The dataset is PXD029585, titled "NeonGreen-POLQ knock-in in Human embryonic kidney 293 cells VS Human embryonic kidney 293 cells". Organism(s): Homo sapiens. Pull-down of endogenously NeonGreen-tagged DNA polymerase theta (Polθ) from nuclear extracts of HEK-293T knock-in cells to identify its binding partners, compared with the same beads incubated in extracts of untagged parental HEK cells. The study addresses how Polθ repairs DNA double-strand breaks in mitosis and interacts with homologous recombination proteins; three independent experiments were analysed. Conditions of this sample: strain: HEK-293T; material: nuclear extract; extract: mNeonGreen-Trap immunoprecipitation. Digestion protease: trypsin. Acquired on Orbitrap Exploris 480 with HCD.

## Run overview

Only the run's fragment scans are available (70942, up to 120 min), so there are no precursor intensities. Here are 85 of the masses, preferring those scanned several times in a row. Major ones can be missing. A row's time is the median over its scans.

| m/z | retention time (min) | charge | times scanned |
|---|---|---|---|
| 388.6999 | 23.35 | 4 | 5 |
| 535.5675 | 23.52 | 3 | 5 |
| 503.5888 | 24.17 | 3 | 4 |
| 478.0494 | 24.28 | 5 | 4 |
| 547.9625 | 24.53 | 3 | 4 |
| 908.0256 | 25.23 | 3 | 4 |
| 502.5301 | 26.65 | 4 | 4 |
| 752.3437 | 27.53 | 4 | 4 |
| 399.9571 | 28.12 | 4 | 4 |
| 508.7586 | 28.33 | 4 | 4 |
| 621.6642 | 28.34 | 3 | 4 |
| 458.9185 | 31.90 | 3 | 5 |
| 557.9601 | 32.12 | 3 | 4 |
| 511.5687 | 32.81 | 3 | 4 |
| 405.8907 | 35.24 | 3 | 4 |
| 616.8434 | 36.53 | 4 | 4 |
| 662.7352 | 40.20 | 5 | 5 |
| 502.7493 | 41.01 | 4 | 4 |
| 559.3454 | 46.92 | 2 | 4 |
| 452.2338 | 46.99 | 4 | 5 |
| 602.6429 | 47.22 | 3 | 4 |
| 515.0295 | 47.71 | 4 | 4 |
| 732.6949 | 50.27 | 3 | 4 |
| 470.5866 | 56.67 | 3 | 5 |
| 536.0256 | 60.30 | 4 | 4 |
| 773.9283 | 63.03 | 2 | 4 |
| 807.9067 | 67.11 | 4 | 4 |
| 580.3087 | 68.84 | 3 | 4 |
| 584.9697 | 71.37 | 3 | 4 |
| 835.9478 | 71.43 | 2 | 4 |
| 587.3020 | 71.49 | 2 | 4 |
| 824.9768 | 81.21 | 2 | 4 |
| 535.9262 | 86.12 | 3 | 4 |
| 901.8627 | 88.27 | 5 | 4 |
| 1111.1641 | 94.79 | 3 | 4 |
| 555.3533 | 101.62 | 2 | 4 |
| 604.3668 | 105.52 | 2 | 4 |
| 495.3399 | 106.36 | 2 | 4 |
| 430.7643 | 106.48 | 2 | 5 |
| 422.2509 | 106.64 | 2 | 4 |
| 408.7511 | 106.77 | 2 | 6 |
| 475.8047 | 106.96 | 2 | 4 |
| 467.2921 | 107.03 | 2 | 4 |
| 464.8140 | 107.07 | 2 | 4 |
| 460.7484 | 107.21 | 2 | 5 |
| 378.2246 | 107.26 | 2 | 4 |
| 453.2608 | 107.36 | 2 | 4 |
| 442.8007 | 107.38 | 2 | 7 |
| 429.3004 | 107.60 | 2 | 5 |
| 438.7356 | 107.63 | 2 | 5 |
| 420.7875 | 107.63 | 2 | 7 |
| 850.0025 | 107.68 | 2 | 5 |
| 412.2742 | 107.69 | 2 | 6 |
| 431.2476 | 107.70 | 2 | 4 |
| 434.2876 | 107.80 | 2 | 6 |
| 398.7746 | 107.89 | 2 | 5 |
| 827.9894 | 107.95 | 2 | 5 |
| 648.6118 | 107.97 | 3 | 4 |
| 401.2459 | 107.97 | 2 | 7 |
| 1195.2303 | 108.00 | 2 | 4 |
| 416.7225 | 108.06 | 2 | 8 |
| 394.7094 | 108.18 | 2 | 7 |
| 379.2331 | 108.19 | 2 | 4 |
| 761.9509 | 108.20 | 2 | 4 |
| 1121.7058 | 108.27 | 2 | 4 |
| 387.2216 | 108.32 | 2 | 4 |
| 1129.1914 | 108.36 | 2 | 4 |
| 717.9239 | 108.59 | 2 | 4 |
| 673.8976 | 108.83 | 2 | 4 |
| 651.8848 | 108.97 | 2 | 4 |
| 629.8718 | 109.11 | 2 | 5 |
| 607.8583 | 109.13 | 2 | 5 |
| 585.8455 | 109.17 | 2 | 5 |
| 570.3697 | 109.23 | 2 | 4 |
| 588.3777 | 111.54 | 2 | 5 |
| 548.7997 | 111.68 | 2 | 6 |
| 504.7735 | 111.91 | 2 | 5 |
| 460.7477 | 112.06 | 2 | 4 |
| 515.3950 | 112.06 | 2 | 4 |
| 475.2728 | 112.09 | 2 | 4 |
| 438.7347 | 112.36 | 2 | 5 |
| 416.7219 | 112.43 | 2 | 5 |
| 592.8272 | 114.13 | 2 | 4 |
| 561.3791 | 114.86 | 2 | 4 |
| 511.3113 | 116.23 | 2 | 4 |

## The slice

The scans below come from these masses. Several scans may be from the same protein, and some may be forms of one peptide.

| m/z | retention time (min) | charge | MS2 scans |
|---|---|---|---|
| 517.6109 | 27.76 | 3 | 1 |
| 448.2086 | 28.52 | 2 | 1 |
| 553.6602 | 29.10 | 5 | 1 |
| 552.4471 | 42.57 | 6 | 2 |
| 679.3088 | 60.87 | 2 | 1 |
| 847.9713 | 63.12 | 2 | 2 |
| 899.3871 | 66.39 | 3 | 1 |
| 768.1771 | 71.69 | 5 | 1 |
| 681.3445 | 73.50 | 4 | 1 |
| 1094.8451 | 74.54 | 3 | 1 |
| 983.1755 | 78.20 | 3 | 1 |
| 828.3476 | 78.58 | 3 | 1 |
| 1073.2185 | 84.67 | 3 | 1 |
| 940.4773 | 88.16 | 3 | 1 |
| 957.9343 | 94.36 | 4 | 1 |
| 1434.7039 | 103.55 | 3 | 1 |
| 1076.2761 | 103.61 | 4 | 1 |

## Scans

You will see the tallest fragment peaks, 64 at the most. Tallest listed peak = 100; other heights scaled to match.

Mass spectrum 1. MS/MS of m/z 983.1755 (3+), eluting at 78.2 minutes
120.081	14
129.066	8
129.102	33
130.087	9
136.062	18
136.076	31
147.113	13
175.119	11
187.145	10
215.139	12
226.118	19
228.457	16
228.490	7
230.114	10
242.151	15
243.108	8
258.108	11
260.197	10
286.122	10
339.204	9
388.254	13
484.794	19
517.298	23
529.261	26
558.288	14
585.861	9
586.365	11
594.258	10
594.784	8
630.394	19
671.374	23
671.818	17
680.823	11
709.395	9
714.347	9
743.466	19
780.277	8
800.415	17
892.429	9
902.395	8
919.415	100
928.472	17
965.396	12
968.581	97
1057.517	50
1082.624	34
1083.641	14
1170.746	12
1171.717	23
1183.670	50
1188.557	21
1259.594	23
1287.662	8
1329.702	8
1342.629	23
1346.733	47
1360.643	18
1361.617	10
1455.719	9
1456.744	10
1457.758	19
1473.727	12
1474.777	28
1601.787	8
Possible peptides:
1. KTQAEIEQEMATLQYTNPQLLEQLK, probability 0.99
Protein: pre-mRNA 3' end processing protein WDR33 (WDR33, Q9C0J8)
Ion assignments: 147.113 -> y1 | 260.197 -> y2 | 388.254 -> y3 | 517.298 -> y4 | 743.466 -> y6 | 968.581 -> y8 | 484.794 -> y8^2+ | 1082.624 -> y9 | 1183.670 -> y10 | 1346.733 -> y11 | 558.288 -> b5 | 671.374 -> b6 | 800.415 -> b7 | 928.472 -> b8 | 1057.517 -> b9 | 529.261 -> b9^2+ | 1188.557 -> b10 | 594.784 -> b10^2+ | 1259.594 -> b11 | 1360.643 -> b12 | 680.823 -> b12^2+ | 1473.727 -> b13 | 1601.787 -> b14 | 129.102 -> y1-H2O | 130.087 -> y1-NH3 | 1329.702 -> y11-NH3 | 1457.758 -> y12-NH3 | 1342.629 -> b12-H2O | 671.818 -> b12-H2O^2+ | 1455.719 -> b13-H2O | 187.145 -> int(TL-CO) | 215.139 -> int(TL) | 226.118 -> int(PQ) | 230.114 -> int(TQ) | 242.151 -> int(LQ) | 258.108 -> int(EQ) | 339.204 -> int(PQL) | 136.076 -> imm(Y)

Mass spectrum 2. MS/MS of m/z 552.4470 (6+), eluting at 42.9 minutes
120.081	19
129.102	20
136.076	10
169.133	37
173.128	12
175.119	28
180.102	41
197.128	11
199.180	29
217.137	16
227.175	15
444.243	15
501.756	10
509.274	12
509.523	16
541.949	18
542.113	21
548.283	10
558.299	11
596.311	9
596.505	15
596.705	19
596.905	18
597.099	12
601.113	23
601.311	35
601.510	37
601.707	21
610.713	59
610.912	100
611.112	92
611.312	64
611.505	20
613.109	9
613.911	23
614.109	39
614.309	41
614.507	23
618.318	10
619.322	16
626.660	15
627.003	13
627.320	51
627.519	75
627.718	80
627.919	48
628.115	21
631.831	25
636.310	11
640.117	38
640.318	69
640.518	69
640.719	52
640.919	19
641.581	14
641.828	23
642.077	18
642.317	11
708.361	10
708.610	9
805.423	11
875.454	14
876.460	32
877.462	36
Possible peptides: unknown

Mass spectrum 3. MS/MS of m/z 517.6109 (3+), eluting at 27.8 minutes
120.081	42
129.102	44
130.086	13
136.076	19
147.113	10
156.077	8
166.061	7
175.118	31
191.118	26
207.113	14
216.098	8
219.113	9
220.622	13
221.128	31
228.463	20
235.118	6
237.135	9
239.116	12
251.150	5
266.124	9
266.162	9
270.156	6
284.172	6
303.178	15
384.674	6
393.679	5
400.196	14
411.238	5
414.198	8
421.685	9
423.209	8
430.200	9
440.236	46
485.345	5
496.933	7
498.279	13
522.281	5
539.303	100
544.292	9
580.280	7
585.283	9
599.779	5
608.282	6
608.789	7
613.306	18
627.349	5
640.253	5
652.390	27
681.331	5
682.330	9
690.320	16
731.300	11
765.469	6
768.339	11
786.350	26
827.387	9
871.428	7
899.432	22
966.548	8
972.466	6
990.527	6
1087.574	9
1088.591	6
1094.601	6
Possible peptides:
1. AFTHQSNLIVHQR, probability 0.99
Protein: Zinc finger protein 1 homolog (ZFP1, Q6P2D0)
Ion assignments: 175.118 -> y1 | 303.178 -> y2 | 440.236 -> y3 | 220.622 -> y3^2+ | 539.303 -> y4 | 270.156 -> y4^2+ | 652.390 -> y5 | 765.469 -> y6 | 966.548 -> y8 | 1094.601 -> y9 | 219.113 -> b2 | 585.283 -> b5 | 786.350 -> b7 | 393.679 -> b7^2+ | 899.432 -> b8 | 423.209 -> y3-NH3 | 522.281 -> y4-NH3 | 768.339 -> b7-H2O | 384.674 -> b7-H2O^2+ | 191.118 -> a2 | 216.098 -> int(QS) | 237.135 -> int(VH) | 266.124 -> int(HQ) | 120.081 -> imm(F)

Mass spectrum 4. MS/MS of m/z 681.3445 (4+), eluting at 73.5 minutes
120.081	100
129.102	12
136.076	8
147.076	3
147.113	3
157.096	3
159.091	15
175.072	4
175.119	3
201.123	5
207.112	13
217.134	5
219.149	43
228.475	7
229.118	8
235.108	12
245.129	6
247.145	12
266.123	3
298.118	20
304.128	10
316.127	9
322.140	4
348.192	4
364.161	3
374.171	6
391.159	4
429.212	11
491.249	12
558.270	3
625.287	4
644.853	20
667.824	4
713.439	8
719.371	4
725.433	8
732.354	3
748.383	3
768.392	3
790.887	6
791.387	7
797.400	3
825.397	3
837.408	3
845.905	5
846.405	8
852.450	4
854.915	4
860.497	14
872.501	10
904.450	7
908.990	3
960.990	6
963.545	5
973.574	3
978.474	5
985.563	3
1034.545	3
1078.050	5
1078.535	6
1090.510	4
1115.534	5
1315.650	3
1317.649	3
Possible peptides:
1. VFSSFSFLVQHQSIHTEEKPFEV, probability 0.99
Protein: Zinc finger protein 302 (ZNF302, Q9NR11)
Ion assignments: 491.249 -> y4 | 748.383 -> y6 | 978.474 -> y8 | 1115.534 -> y9 | 558.270 -> y9^2+ | 1315.650 -> y11 | 790.887 -> y13^2+ | 854.915 -> y14^2+ | 904.450 -> y15^2+ | 960.990 -> y16^2+ | 1078.050 -> y18^2+ | 247.145 -> b2 | 229.118 -> y2-H2O | 845.905 -> y14-H2O^2+ | 846.405 -> y14-NH3^2+ | 219.149 -> a2 | 147.076 -> int(SS-CO) | 175.072 -> int(SS) | 201.123 -> int(SI) | 207.112 -> int(FS-CO) | 217.134 -> int(PF-CO) | 235.108 -> int(FS) | 245.129 -> int(PF) | 266.123 -> int(QH) | 304.128 -> int(FSS-H2O) | 322.140 -> int(FSS) | 348.192 -> int(SFL) | 374.171 -> int(PFE) | 120.081 -> imm(F) | 791.387 -> y13^2+ M+1

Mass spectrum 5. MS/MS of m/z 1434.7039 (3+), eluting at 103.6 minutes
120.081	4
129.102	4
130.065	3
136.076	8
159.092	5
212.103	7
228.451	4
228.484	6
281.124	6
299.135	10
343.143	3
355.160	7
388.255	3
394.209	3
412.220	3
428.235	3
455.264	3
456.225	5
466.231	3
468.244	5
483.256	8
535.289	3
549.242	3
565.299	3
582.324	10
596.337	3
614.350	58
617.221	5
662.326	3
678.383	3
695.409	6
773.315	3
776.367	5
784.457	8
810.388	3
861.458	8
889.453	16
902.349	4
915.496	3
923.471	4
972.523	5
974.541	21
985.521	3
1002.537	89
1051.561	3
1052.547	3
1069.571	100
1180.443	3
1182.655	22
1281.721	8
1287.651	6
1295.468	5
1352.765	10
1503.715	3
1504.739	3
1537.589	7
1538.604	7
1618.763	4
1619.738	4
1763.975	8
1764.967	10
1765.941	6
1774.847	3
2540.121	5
Possible peptides:
1. DRYNLNLLPGMSEDGVEYDDLEPNSLAVIPGMGIPEQLK, probability 0.99
Protein: pre-mRNA 3' end processing protein WDR33 (WDR33, Q9C0J8)
Ion assignments: 388.255 -> y3 | 614.350 -> y5 | 784.457 -> y7 | 915.496 -> y8 | 972.523 -> y9 | 1069.571 -> y10 | 535.289 -> y10^2+ | 1182.655 -> y11 | 1281.721 -> y12 | 1352.765 -> y13 | 1763.975 -> y17 | 549.242 -> b4 | 662.326 -> b5 | 776.367 -> b6 | 889.453 -> b7 | 1002.537 -> b8 | 1287.651 -> b11 | 1503.715 -> b13 | 1618.763 -> b14 | 1774.847 -> b16 | 129.102 -> y1-H2O | 596.337 -> y5-H2O | 1051.561 -> y10-H2O | 1052.547 -> y10-NH3 | 861.458 -> a7 | 974.541 -> a8 | 212.103 -> int(PN) | 281.124 -> int(PNS-H2O) | 299.135 -> int(PNS) | 343.143 -> int(PGMG) | 355.160 -> int(PEQ) | 412.220 -> int(PNSL) | 455.264 -> int(NLNL) | 456.225 -> int(PGMGI) | 468.244 -> int(IPEQ) | 483.256 -> int(PNSLA) | 582.324 -> int(PNSLAV) | 617.221 -> int(PGMSED) | 136.076 -> imm(Y) | 1764.967 -> y17 M+1

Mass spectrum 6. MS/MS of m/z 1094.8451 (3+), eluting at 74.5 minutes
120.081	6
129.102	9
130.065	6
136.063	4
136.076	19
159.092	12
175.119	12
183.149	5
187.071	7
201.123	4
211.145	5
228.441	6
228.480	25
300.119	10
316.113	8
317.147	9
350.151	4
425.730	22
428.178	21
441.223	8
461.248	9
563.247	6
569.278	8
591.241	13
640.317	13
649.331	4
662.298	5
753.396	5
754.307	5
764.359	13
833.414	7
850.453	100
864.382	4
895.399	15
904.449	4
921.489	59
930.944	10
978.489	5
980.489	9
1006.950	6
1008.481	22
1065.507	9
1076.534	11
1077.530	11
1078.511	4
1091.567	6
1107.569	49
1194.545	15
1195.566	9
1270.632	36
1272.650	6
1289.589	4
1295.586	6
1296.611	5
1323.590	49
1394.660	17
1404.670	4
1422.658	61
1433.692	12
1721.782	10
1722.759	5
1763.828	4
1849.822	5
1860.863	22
Possible peptides:
1. LRSYEDMIGEEVPSDQYYWAPLAQHER, probability 0.99
Protein: Catenin delta-1 (CTNND1, O60716)
Ion assignments: 175.119 -> y1 | 441.223 -> y3 | 569.278 -> y4 | 640.317 -> y5 | 753.396 -> y6 | 850.453 -> y7 | 425.730 -> y7^2+ | 921.489 -> y8 | 461.248 -> y8^2+ | 1107.569 -> y9 | 1270.632 -> y10 | 1433.692 -> y11 | 1763.828 -> y14 | 1860.863 -> y15 | 930.944 -> y15^2+ | 649.331 -> b5 | 764.359 -> b6 | 895.399 -> b7 | 1008.481 -> b8 | 1065.507 -> b9 | 1194.545 -> b10 | 1323.590 -> b11 | 662.298 -> b11^2+ | 1422.658 -> b12 | 1721.782 -> b15 | 1849.822 -> b16 | 1006.950 -> b17^2+ | 980.489 -> a8 | 1295.586 -> a11 | 1394.660 -> a12 | 183.149 -> int(PL-CO) | 187.071 -> int(GE) | 211.145 -> int(PL) | 300.119 -> int(PSD) | 316.113 -> int(GEE) | 350.151 -> int(YW) | 428.178 -> int(PSDQ) | 591.241 -> int(PSDQY) | 754.307 -> int(PSDQYY) | 136.076 -> imm(Y) | 159.092 -> imm(W)

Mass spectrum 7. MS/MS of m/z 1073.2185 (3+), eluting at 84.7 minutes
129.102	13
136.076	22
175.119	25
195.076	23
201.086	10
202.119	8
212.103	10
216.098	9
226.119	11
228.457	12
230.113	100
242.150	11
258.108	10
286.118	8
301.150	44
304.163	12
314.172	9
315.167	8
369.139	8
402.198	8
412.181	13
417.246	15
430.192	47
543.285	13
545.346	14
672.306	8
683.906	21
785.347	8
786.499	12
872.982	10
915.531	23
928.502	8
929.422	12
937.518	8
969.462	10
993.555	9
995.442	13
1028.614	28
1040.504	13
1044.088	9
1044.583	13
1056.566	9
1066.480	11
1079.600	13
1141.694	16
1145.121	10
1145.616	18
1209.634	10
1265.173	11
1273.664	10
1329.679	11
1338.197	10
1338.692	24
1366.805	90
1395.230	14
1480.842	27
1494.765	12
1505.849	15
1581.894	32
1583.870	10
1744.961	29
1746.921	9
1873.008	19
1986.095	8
Possible peptides:
1. TQAEIEQEMATLQYTNPQLLEQLKIER, probability 0.99
Protein: pre-mRNA 3' end processing protein WDR33 (WDR33, Q9C0J8)
Ion assignments: 175.119 -> y1 | 304.163 -> y2 | 417.246 -> y3 | 545.346 -> y4 | 915.531 -> y7 | 1028.614 -> y8 | 1141.694 -> y9 | 1366.805 -> y11 | 683.906 -> y11^2+ | 1480.842 -> y12 | 1581.894 -> y13 | 1744.961 -> y14 | 872.982 -> y14^2+ | 1873.008 -> y15 | 1986.095 -> y16 | 993.555 -> y16^2+ | 1044.088 -> y17^2+ | 1079.600 -> y18^2+ | 1145.121 -> y19^2+ | 1209.634 -> y20^2+ | 1273.664 -> y21^2+ | 1338.197 -> y22^2+ | 1494.765 -> y25^2+ | 230.113 -> b2 | 301.150 -> b3 | 430.192 -> b4 | 543.285 -> b5 | 929.422 -> b8 | 928.502 -> y15-NH3^2+ | 1265.173 -> y21-NH3^2+ | 1329.679 -> y22-NH3^2+ | 212.103 -> b2-H2O | 412.181 -> b4-H2O | 202.119 -> a2 | 402.198 -> a4 | 201.086 -> int(AE) | 216.098 -> int(TN) | 226.119 -> int(PQ) | 242.150 -> int(LQ) | 258.108 -> int(EQ) | 314.172 -> int(AEI) | 136.076 -> imm(Y) | 1044.583 -> y17^2+ M+1 | 1145.616 -> y19^2+ M+1 | 1338.692 -> y22^2+ M+1

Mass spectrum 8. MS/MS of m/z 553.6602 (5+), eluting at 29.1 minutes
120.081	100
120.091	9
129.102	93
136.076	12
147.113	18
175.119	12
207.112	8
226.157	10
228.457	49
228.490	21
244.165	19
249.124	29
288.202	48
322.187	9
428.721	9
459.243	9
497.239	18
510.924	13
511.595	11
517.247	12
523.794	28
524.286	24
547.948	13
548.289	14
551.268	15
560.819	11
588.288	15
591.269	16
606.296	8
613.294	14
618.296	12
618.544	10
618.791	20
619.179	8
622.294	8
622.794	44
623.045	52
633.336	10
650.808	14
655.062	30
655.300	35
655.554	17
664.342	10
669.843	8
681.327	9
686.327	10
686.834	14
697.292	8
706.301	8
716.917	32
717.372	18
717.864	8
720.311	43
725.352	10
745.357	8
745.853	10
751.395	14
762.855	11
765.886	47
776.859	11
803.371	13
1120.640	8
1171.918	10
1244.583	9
Possible peptides:
1. FEGGRKPDSWDGNREPGPGHEHFR, probability 0.90
Protein: pre-mRNA 3' end processing protein WDR33 (WDR33, Q9C0J8)
Ion assignments: 175.119 -> y1 | 322.187 -> y2 | 459.243 -> y3 | 588.288 -> y4 | 725.352 -> y5 | 517.247 -> y9^2+ | 745.357 -> y13^2+ | 497.239 -> y13^3+ | 1244.583 -> y22^2+ | 249.124 -> a2 | 120.081 -> imm(F) | 745.853 -> y13^2+ M+1

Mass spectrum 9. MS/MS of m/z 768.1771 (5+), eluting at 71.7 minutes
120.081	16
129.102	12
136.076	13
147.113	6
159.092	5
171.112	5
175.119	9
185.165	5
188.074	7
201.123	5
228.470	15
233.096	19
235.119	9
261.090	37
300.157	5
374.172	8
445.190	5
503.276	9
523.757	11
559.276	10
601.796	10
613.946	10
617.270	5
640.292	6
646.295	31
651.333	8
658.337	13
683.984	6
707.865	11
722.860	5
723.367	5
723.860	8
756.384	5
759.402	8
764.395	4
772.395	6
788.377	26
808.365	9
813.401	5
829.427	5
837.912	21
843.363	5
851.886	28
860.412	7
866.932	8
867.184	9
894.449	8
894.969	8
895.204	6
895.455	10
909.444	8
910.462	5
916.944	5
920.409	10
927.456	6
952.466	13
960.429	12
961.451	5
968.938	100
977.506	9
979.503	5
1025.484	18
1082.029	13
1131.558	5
Possible peptides:
1. MEIVDHALHALTDEVIIPHSGWEREPNEDCKPR, probability 0.90
Protein: Catenin delta-1 (CTNND1, O60716)
Ion assignments: 175.119 -> y1 | 503.276 -> y4 | 808.365 -> y13^2+ | 851.886 -> y14^2+ | 920.409 -> y15^2+ | 613.946 -> y15^3+ | 968.938 -> y16^2+ | 646.295 -> y16^3+ | 1025.484 -> y17^2+ | 683.984 -> y17^3+ | 1082.029 -> y18^2+ | 1131.558 -> y19^2+ | 261.090 -> b2 | 374.172 -> b3 | 909.444 -> b8 | 523.757 -> b9^2+ | 559.276 -> b10^2+ | 723.860 -> b13^2+ | 788.377 -> b14^2+ | 837.912 -> b15^2+ | 894.449 -> b16^2+ | 960.429 -> y16-NH3^2+ | 233.096 -> a2 | 235.119 -> int(PH) | 445.190 -> int(TDEV) | 159.092 -> imm(W)

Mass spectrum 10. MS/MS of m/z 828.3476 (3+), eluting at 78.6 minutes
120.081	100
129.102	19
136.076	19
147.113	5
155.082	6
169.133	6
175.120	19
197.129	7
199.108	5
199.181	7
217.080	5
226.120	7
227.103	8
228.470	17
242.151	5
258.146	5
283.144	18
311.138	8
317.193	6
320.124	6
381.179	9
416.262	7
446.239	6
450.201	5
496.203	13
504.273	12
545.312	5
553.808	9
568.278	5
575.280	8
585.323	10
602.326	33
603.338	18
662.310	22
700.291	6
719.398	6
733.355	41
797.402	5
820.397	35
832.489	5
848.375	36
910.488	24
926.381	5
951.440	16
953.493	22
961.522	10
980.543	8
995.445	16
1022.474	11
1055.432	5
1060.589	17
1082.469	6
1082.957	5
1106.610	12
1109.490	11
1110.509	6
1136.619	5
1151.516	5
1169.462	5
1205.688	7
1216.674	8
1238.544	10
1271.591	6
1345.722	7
Possible peptides:
1. DGFPGPEDFGPEENFDASEEAAR, probability 0.99
Protein: pre-mRNA 3' end processing protein WDR33 (WDR33, Q9C0J8)
Ion assignments: 175.120 -> y1 | 317.193 -> y3 | 446.239 -> y4 | 575.280 -> y5 | 662.310 -> y6 | 733.355 -> y7 | 848.375 -> y8 | 995.445 -> y9 | 1109.490 -> y10 | 1238.544 -> y11 | 1082.469 -> y20^2+ | 320.124 -> b3 | 700.291 -> b7 | 381.179 -> int(PGPE) | 496.203 -> int(PGPED) | 120.081 -> imm(F)
Likely interfering peptide: LLDKDPDLPVVVVANKQDLSEAMSMGELQR, 4+, precursor 828.43. Ions: 416.262 -> y3 | 585.323 -> b5 | 602.326 -> y5 | 797.402 -> b7 | 820.397 -> y7 | 910.488 -> b8 | 951.440 -> y8 | 1022.474 -> y9 | 1106.610 -> b10 | 1151.516 -> y10 | 1205.688 -> b11

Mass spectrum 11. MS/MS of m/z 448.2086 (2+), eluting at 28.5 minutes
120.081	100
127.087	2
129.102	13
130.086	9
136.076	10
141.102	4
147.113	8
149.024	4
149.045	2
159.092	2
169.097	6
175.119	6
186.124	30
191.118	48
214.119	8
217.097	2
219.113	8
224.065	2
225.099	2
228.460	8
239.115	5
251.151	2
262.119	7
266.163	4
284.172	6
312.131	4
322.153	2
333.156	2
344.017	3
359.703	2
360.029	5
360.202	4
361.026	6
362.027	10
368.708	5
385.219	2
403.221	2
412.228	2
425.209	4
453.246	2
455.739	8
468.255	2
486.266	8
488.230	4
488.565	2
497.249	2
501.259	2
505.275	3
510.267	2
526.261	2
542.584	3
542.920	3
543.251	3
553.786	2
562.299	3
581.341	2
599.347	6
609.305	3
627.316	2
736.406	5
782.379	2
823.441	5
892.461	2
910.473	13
Possible peptides:
1. MHTTSYR, probability 0.90
Protein: Cancer/testis antigen 62 (CT62, P0C5K7)
Ion assignments: 175.119 -> y1 | 425.209 -> y3 | 526.261 -> y4 | 627.316 -> y5 | 609.305 -> y5-H2O | 136.076 -> imm(Y)
Likely interfering peptide: AFNVSSHLTTHK, 3+, precursor 447.90. Ions: 147.113 -> y1 | 219.113 -> b2 | 284.172 -> y2 | 333.156 -> b3 | 385.219 -> y3 | 486.266 -> y4 | 599.347 -> y5 | 736.406 -> y6 | 823.441 -> y7 | 910.473 -> y8

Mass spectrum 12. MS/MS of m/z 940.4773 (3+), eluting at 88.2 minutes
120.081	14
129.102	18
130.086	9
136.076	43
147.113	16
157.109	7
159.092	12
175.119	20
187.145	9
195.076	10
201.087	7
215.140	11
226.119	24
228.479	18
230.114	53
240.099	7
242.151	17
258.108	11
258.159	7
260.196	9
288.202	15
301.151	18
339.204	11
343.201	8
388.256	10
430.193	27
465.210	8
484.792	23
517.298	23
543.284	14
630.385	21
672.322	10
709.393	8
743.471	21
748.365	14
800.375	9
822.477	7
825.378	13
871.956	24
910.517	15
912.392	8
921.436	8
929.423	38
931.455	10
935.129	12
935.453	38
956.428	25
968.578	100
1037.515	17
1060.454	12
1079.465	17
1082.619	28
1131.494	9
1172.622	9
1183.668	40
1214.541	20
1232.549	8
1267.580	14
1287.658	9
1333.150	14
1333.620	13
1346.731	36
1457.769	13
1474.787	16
Against scan 1, this peptide measures about 128.09 Da lighter. Recurring here: scan 1's y3, y4, y6, y8, y8^2+, y9, y10 and y11. Shifted by that mass: scan 1's b5 to 430.193 (b4 here), b6 to 543.284 (b5 here), b7 to 672.322 (b6 here), b8 to 800.375 (b7 here), b9 to 929.423 (b8 here).
Possible peptides:
1. TQAEIEQEMATLQYTNPQLLEQLK, probability 0.99
Protein: pre-mRNA 3' end processing protein WDR33 (WDR33, Q9C0J8)
Ion assignments: 147.113 -> y1 | 260.196 -> y2 | 388.256 -> y3 | 517.298 -> y4 | 630.385 -> y5 | 743.471 -> y6 | 968.578 -> y8 | 484.792 -> y8^2+ | 1082.619 -> y9 | 1183.668 -> y10 | 1346.731 -> y11 | 1474.787 -> y12 | 230.114 -> b2 | 301.151 -> b3 | 430.193 -> b4 | 543.284 -> b5 | 672.322 -> b6 | 800.375 -> b7 | 929.423 -> b8 | 1060.454 -> b9 | 1131.494 -> b10 | 1232.549 -> b11 | 129.102 -> y1-H2O | 130.086 -> y1-NH3 | 1457.769 -> y12-NH3 | 912.392 -> b8-NH3 | 1214.541 -> b11-H2O | 187.145 -> int(TL-CO) | 201.087 -> int(AE) | 215.140 -> int(TL) | 226.119 -> int(PQ) | 240.099 -> int(EQ-H2O) | 242.151 -> int(LQ) | 258.108 -> int(EQ) | 339.204 -> int(PQL) | 343.201 -> int(TLQ) | 709.393 -> int(PQLLEQ) | 136.076 -> imm(Y)

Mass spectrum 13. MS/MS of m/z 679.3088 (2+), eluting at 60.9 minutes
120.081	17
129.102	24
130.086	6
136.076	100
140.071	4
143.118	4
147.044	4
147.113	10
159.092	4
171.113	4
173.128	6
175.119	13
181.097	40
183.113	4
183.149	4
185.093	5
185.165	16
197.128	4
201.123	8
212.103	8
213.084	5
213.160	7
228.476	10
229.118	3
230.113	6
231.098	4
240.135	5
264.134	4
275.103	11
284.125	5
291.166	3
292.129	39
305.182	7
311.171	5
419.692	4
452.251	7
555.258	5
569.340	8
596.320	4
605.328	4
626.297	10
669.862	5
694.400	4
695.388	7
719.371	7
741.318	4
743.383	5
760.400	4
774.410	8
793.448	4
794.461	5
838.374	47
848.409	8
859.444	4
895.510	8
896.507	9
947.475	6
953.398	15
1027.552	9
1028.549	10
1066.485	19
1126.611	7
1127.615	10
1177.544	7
Possible peptides:
1. YQIDPDACFSAK, probability 0.99
Protein: Non-selective voltage-gated ion channel VDAC1 (VDAC1, P21796)
Ion assignments: 147.113 -> y1 | 305.182 -> y3 | 452.251 -> y4 | 555.258 -> y5 | 626.297 -> y6 | 741.318 -> y7 | 838.374 -> y8 | 419.692 -> y8^2+ | 953.398 -> y9 | 1066.485 -> y10 | 292.129 -> b2 | 129.102 -> y1-H2O | 130.086 -> y1-NH3 | 201.123 -> y2-NH3 | 275.103 -> b2-NH3 | 264.134 -> a2 | 229.118 -> int(ID) | 284.125 -> int(PDA) | 120.081 -> imm(F) | 136.076 -> imm(Y)

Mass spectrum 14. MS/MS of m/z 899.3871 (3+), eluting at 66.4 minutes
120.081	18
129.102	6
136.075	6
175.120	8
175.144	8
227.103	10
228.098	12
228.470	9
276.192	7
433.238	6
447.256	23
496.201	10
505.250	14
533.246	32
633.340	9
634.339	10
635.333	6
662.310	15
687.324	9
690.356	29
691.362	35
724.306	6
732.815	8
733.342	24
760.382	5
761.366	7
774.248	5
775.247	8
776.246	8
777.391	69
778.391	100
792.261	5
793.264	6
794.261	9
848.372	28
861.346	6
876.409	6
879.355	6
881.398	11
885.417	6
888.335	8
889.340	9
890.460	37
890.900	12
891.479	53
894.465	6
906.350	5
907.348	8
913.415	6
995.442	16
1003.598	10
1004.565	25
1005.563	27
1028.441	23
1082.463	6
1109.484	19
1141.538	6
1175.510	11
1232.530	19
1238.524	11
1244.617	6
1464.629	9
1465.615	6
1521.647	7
Against scan 10, this peptide measures about 213.12 Da heavier. The peaks in common include scan 10's y1, y6, y7, y8, y9, y10, y11 and y20^2+. Shifted by that mass: that scan's b3 to 533.246 (b5 here), b7 to 913.415 (b9 here).
Possible peptides:
1. GRDGFPGPEDFGPEENFDASEEAAR, probability 0.99
Protein: pre-mRNA 3' end processing protein WDR33 (WDR33, Q9C0J8)
Ion assignments: 175.120 -> y1 | 662.310 -> y6 | 733.342 -> y7 | 848.372 -> y8 | 995.442 -> y9 | 1109.484 -> y10 | 1238.524 -> y11 | 1464.629 -> y13 | 732.815 -> y13^2+ | 1521.647 -> y14 | 1082.463 -> y20^2+ | 533.246 -> b5 | 687.324 -> b7 | 913.415 -> b9 | 1028.441 -> b10 | 1175.510 -> b11 | 1232.530 -> b12 | 724.306 -> y13-NH3^2+ | 505.250 -> a5 | 885.417 -> a9 | 496.201 -> int(PGPED) | 120.081 -> imm(F)

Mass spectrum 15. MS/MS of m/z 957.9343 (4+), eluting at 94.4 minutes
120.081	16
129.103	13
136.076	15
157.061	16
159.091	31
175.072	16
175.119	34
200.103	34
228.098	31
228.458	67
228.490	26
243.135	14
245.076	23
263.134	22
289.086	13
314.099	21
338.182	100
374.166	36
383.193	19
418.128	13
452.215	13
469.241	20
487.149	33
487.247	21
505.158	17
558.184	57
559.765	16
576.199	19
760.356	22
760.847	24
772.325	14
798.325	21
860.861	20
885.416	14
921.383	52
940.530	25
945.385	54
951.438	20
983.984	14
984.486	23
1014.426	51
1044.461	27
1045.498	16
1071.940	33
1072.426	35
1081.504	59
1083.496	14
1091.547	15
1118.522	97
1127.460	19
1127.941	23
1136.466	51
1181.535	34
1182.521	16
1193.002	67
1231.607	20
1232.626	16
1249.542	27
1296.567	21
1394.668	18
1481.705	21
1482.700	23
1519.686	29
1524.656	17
Possible peptides:
1. LAMEQEQMGKDESNEIEMTIPGLDWGMEEVMQK at M+2, probability 0.30
Protein: pre-mRNA 3' end processing protein WDR33 (WDR33, Q9C0J8), if the peptide is right
Ion assignments: 951.438 -> y8 | 1519.686 -> y13 | 760.356 -> y13^2+ | 1118.522 -> y19^2+ | 860.861 -> b15^2+ | 129.103 -> y1-H2O | 1045.498 -> y18-NH3^2+ | 159.091 -> imm(W)

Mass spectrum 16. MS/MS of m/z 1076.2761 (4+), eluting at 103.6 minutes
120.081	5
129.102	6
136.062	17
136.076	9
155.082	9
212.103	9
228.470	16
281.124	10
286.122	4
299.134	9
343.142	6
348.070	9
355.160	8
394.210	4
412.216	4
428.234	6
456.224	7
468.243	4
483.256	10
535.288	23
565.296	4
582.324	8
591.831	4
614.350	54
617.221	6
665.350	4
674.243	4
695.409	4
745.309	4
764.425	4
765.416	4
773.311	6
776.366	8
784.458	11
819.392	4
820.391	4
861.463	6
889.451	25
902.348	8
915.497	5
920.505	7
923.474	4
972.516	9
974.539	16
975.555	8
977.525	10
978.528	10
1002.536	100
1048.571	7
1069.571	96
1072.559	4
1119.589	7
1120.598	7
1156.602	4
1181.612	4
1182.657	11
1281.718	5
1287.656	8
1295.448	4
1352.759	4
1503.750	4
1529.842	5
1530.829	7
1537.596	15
The same neutral mass as scan 5, at another charge and at about the same time. The peaks in common include that scan's y7, y8, y9, y10, y10^2+, y11, y12 and y13.
Possible peptides:
1. DRYNLNLLPGMSEDGVEYDDLEPNSLAVIPGMGIPEQLK, probability 0.90
Protein: pre-mRNA 3' end processing protein WDR33 (WDR33, Q9C0J8)
Ion assignments: 614.350 -> y5 | 784.458 -> y7 | 915.497 -> y8 | 972.516 -> y9 | 1069.571 -> y10 | 535.288 -> y10^2+ | 1182.657 -> y11 | 591.831 -> y11^2+ | 1281.718 -> y12 | 1352.759 -> y13 | 776.366 -> b6 | 889.451 -> b7 | 1002.536 -> b8 | 1156.602 -> b10 | 1287.656 -> b11 | 129.102 -> y1-H2O | 861.463 -> a7 | 974.539 -> a8 | 155.082 -> int(PG) | 212.103 -> int(PN) | 281.124 -> int(PNS-H2O) | 286.122 -> int(PGM) | 299.134 -> int(PNS) | 343.142 -> int(PGMG) | 355.160 -> int(PEQ) | 412.216 -> int(PNSL) | 456.224 -> int(PGMGI) | 468.243 -> int(IPEQ) | 483.256 -> int(PNSLA) | 582.324 -> int(PNSLAV) | 617.221 -> int(PGMSED) | 136.076 -> imm(Y)

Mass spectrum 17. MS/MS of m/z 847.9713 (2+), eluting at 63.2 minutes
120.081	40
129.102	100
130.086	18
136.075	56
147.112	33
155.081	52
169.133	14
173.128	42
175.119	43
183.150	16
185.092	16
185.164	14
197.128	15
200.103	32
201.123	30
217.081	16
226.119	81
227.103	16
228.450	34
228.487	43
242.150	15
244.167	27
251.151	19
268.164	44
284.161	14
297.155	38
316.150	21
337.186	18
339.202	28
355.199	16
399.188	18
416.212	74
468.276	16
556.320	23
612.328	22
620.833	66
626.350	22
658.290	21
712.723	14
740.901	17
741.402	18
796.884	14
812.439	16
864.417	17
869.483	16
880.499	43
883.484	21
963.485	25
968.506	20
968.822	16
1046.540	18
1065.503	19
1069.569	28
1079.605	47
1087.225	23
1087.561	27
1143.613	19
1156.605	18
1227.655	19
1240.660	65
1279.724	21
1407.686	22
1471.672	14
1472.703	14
Possible peptides:
1. SLPGLASSVKEPLPQAT, probability 0.99
Protein: Probable ATP-dependent RNA helicase DDX28 (DDX28, Q9NUL7)
Ion assignments: 416.212 -> y4 | 883.484 -> y8 | 1156.605 -> y11 | 1227.655 -> y12 | 201.123 -> b2 | 355.199 -> b4 | 468.276 -> b5 | 626.350 -> b7 | 812.439 -> b9 | 1069.569 -> b11 | 1279.724 -> b13 | 399.188 -> y4-NH3 | 337.186 -> b4-H2O | 173.128 -> a2

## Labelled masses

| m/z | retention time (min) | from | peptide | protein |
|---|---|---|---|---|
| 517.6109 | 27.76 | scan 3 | AFTHQSNLIVHQR | ZFP1 |
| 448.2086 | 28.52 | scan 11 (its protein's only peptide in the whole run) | MHTTSYR | CT62 (rests on one peptide) |
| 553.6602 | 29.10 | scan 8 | FEGGRKPDSWDGNREPGPGHEHFR | WDR33 |
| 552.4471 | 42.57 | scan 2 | not assigned | - |
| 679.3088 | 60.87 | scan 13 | YQIDPDACFSAK | VDAC1 |
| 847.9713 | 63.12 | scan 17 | SLPGLASSVKEPLPQAT | DDX28 |
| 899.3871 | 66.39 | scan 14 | GRDGFPGPEDFGPEENFDASEEAAR | WDR33 |
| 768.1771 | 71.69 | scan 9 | MEIVDHALHALTDEVIIPHSGWEREPNEDCKPR | CTNND1 |
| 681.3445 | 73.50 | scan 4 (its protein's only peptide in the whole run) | VFSSFSFLVQHQSIHTEEKPFEV | ZNF302 (rests on one peptide) |
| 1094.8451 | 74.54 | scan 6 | LRSYEDMIGEEVPSDQYYWAPLAQHER | CTNND1 |
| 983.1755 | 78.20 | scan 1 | KTQAEIEQEMATLQYTNPQLLEQLK | WDR33 |
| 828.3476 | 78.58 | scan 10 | DGFPGPEDFGPEENFDASEEAAR | WDR33 |
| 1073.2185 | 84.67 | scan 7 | TQAEIEQEMATLQYTNPQLLEQLKIER | WDR33 |
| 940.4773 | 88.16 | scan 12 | TQAEIEQEMATLQYTNPQLLEQLK | WDR33 |
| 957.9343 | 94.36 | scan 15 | LAMEQEQMGKDESNEIEMTIPGLDWGMEEVMQK at M+2 (only a guess) | WDR33, if the peptide is right |
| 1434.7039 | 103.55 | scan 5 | DRYNLNLLPGMSEDGVEYDDLEPNSLAVIPGMGIPEQLK | WDR33 |
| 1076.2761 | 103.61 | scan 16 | DRYNLNLLPGMSEDGVEYDDLEPNSLAVIPGMGIPEQLK | WDR33 |

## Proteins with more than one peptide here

- Scans 1, 5, 7, 8, 10, 12, 14 and 16: 7 peptides of pre-mRNA 3' end processing protein WDR33 (WDR33, Q9C0J8). These scans cover residues 413-451, 536-563, 1120-1144 and 1173-1196 of its 1336 residues. Scan 15 may belong here too.
- Scans 6 and 9: 2 peptides of Catenin delta-1 (CTNND1, O60716). These scans cover residues 318-344 and 487-519 of its 968 residues.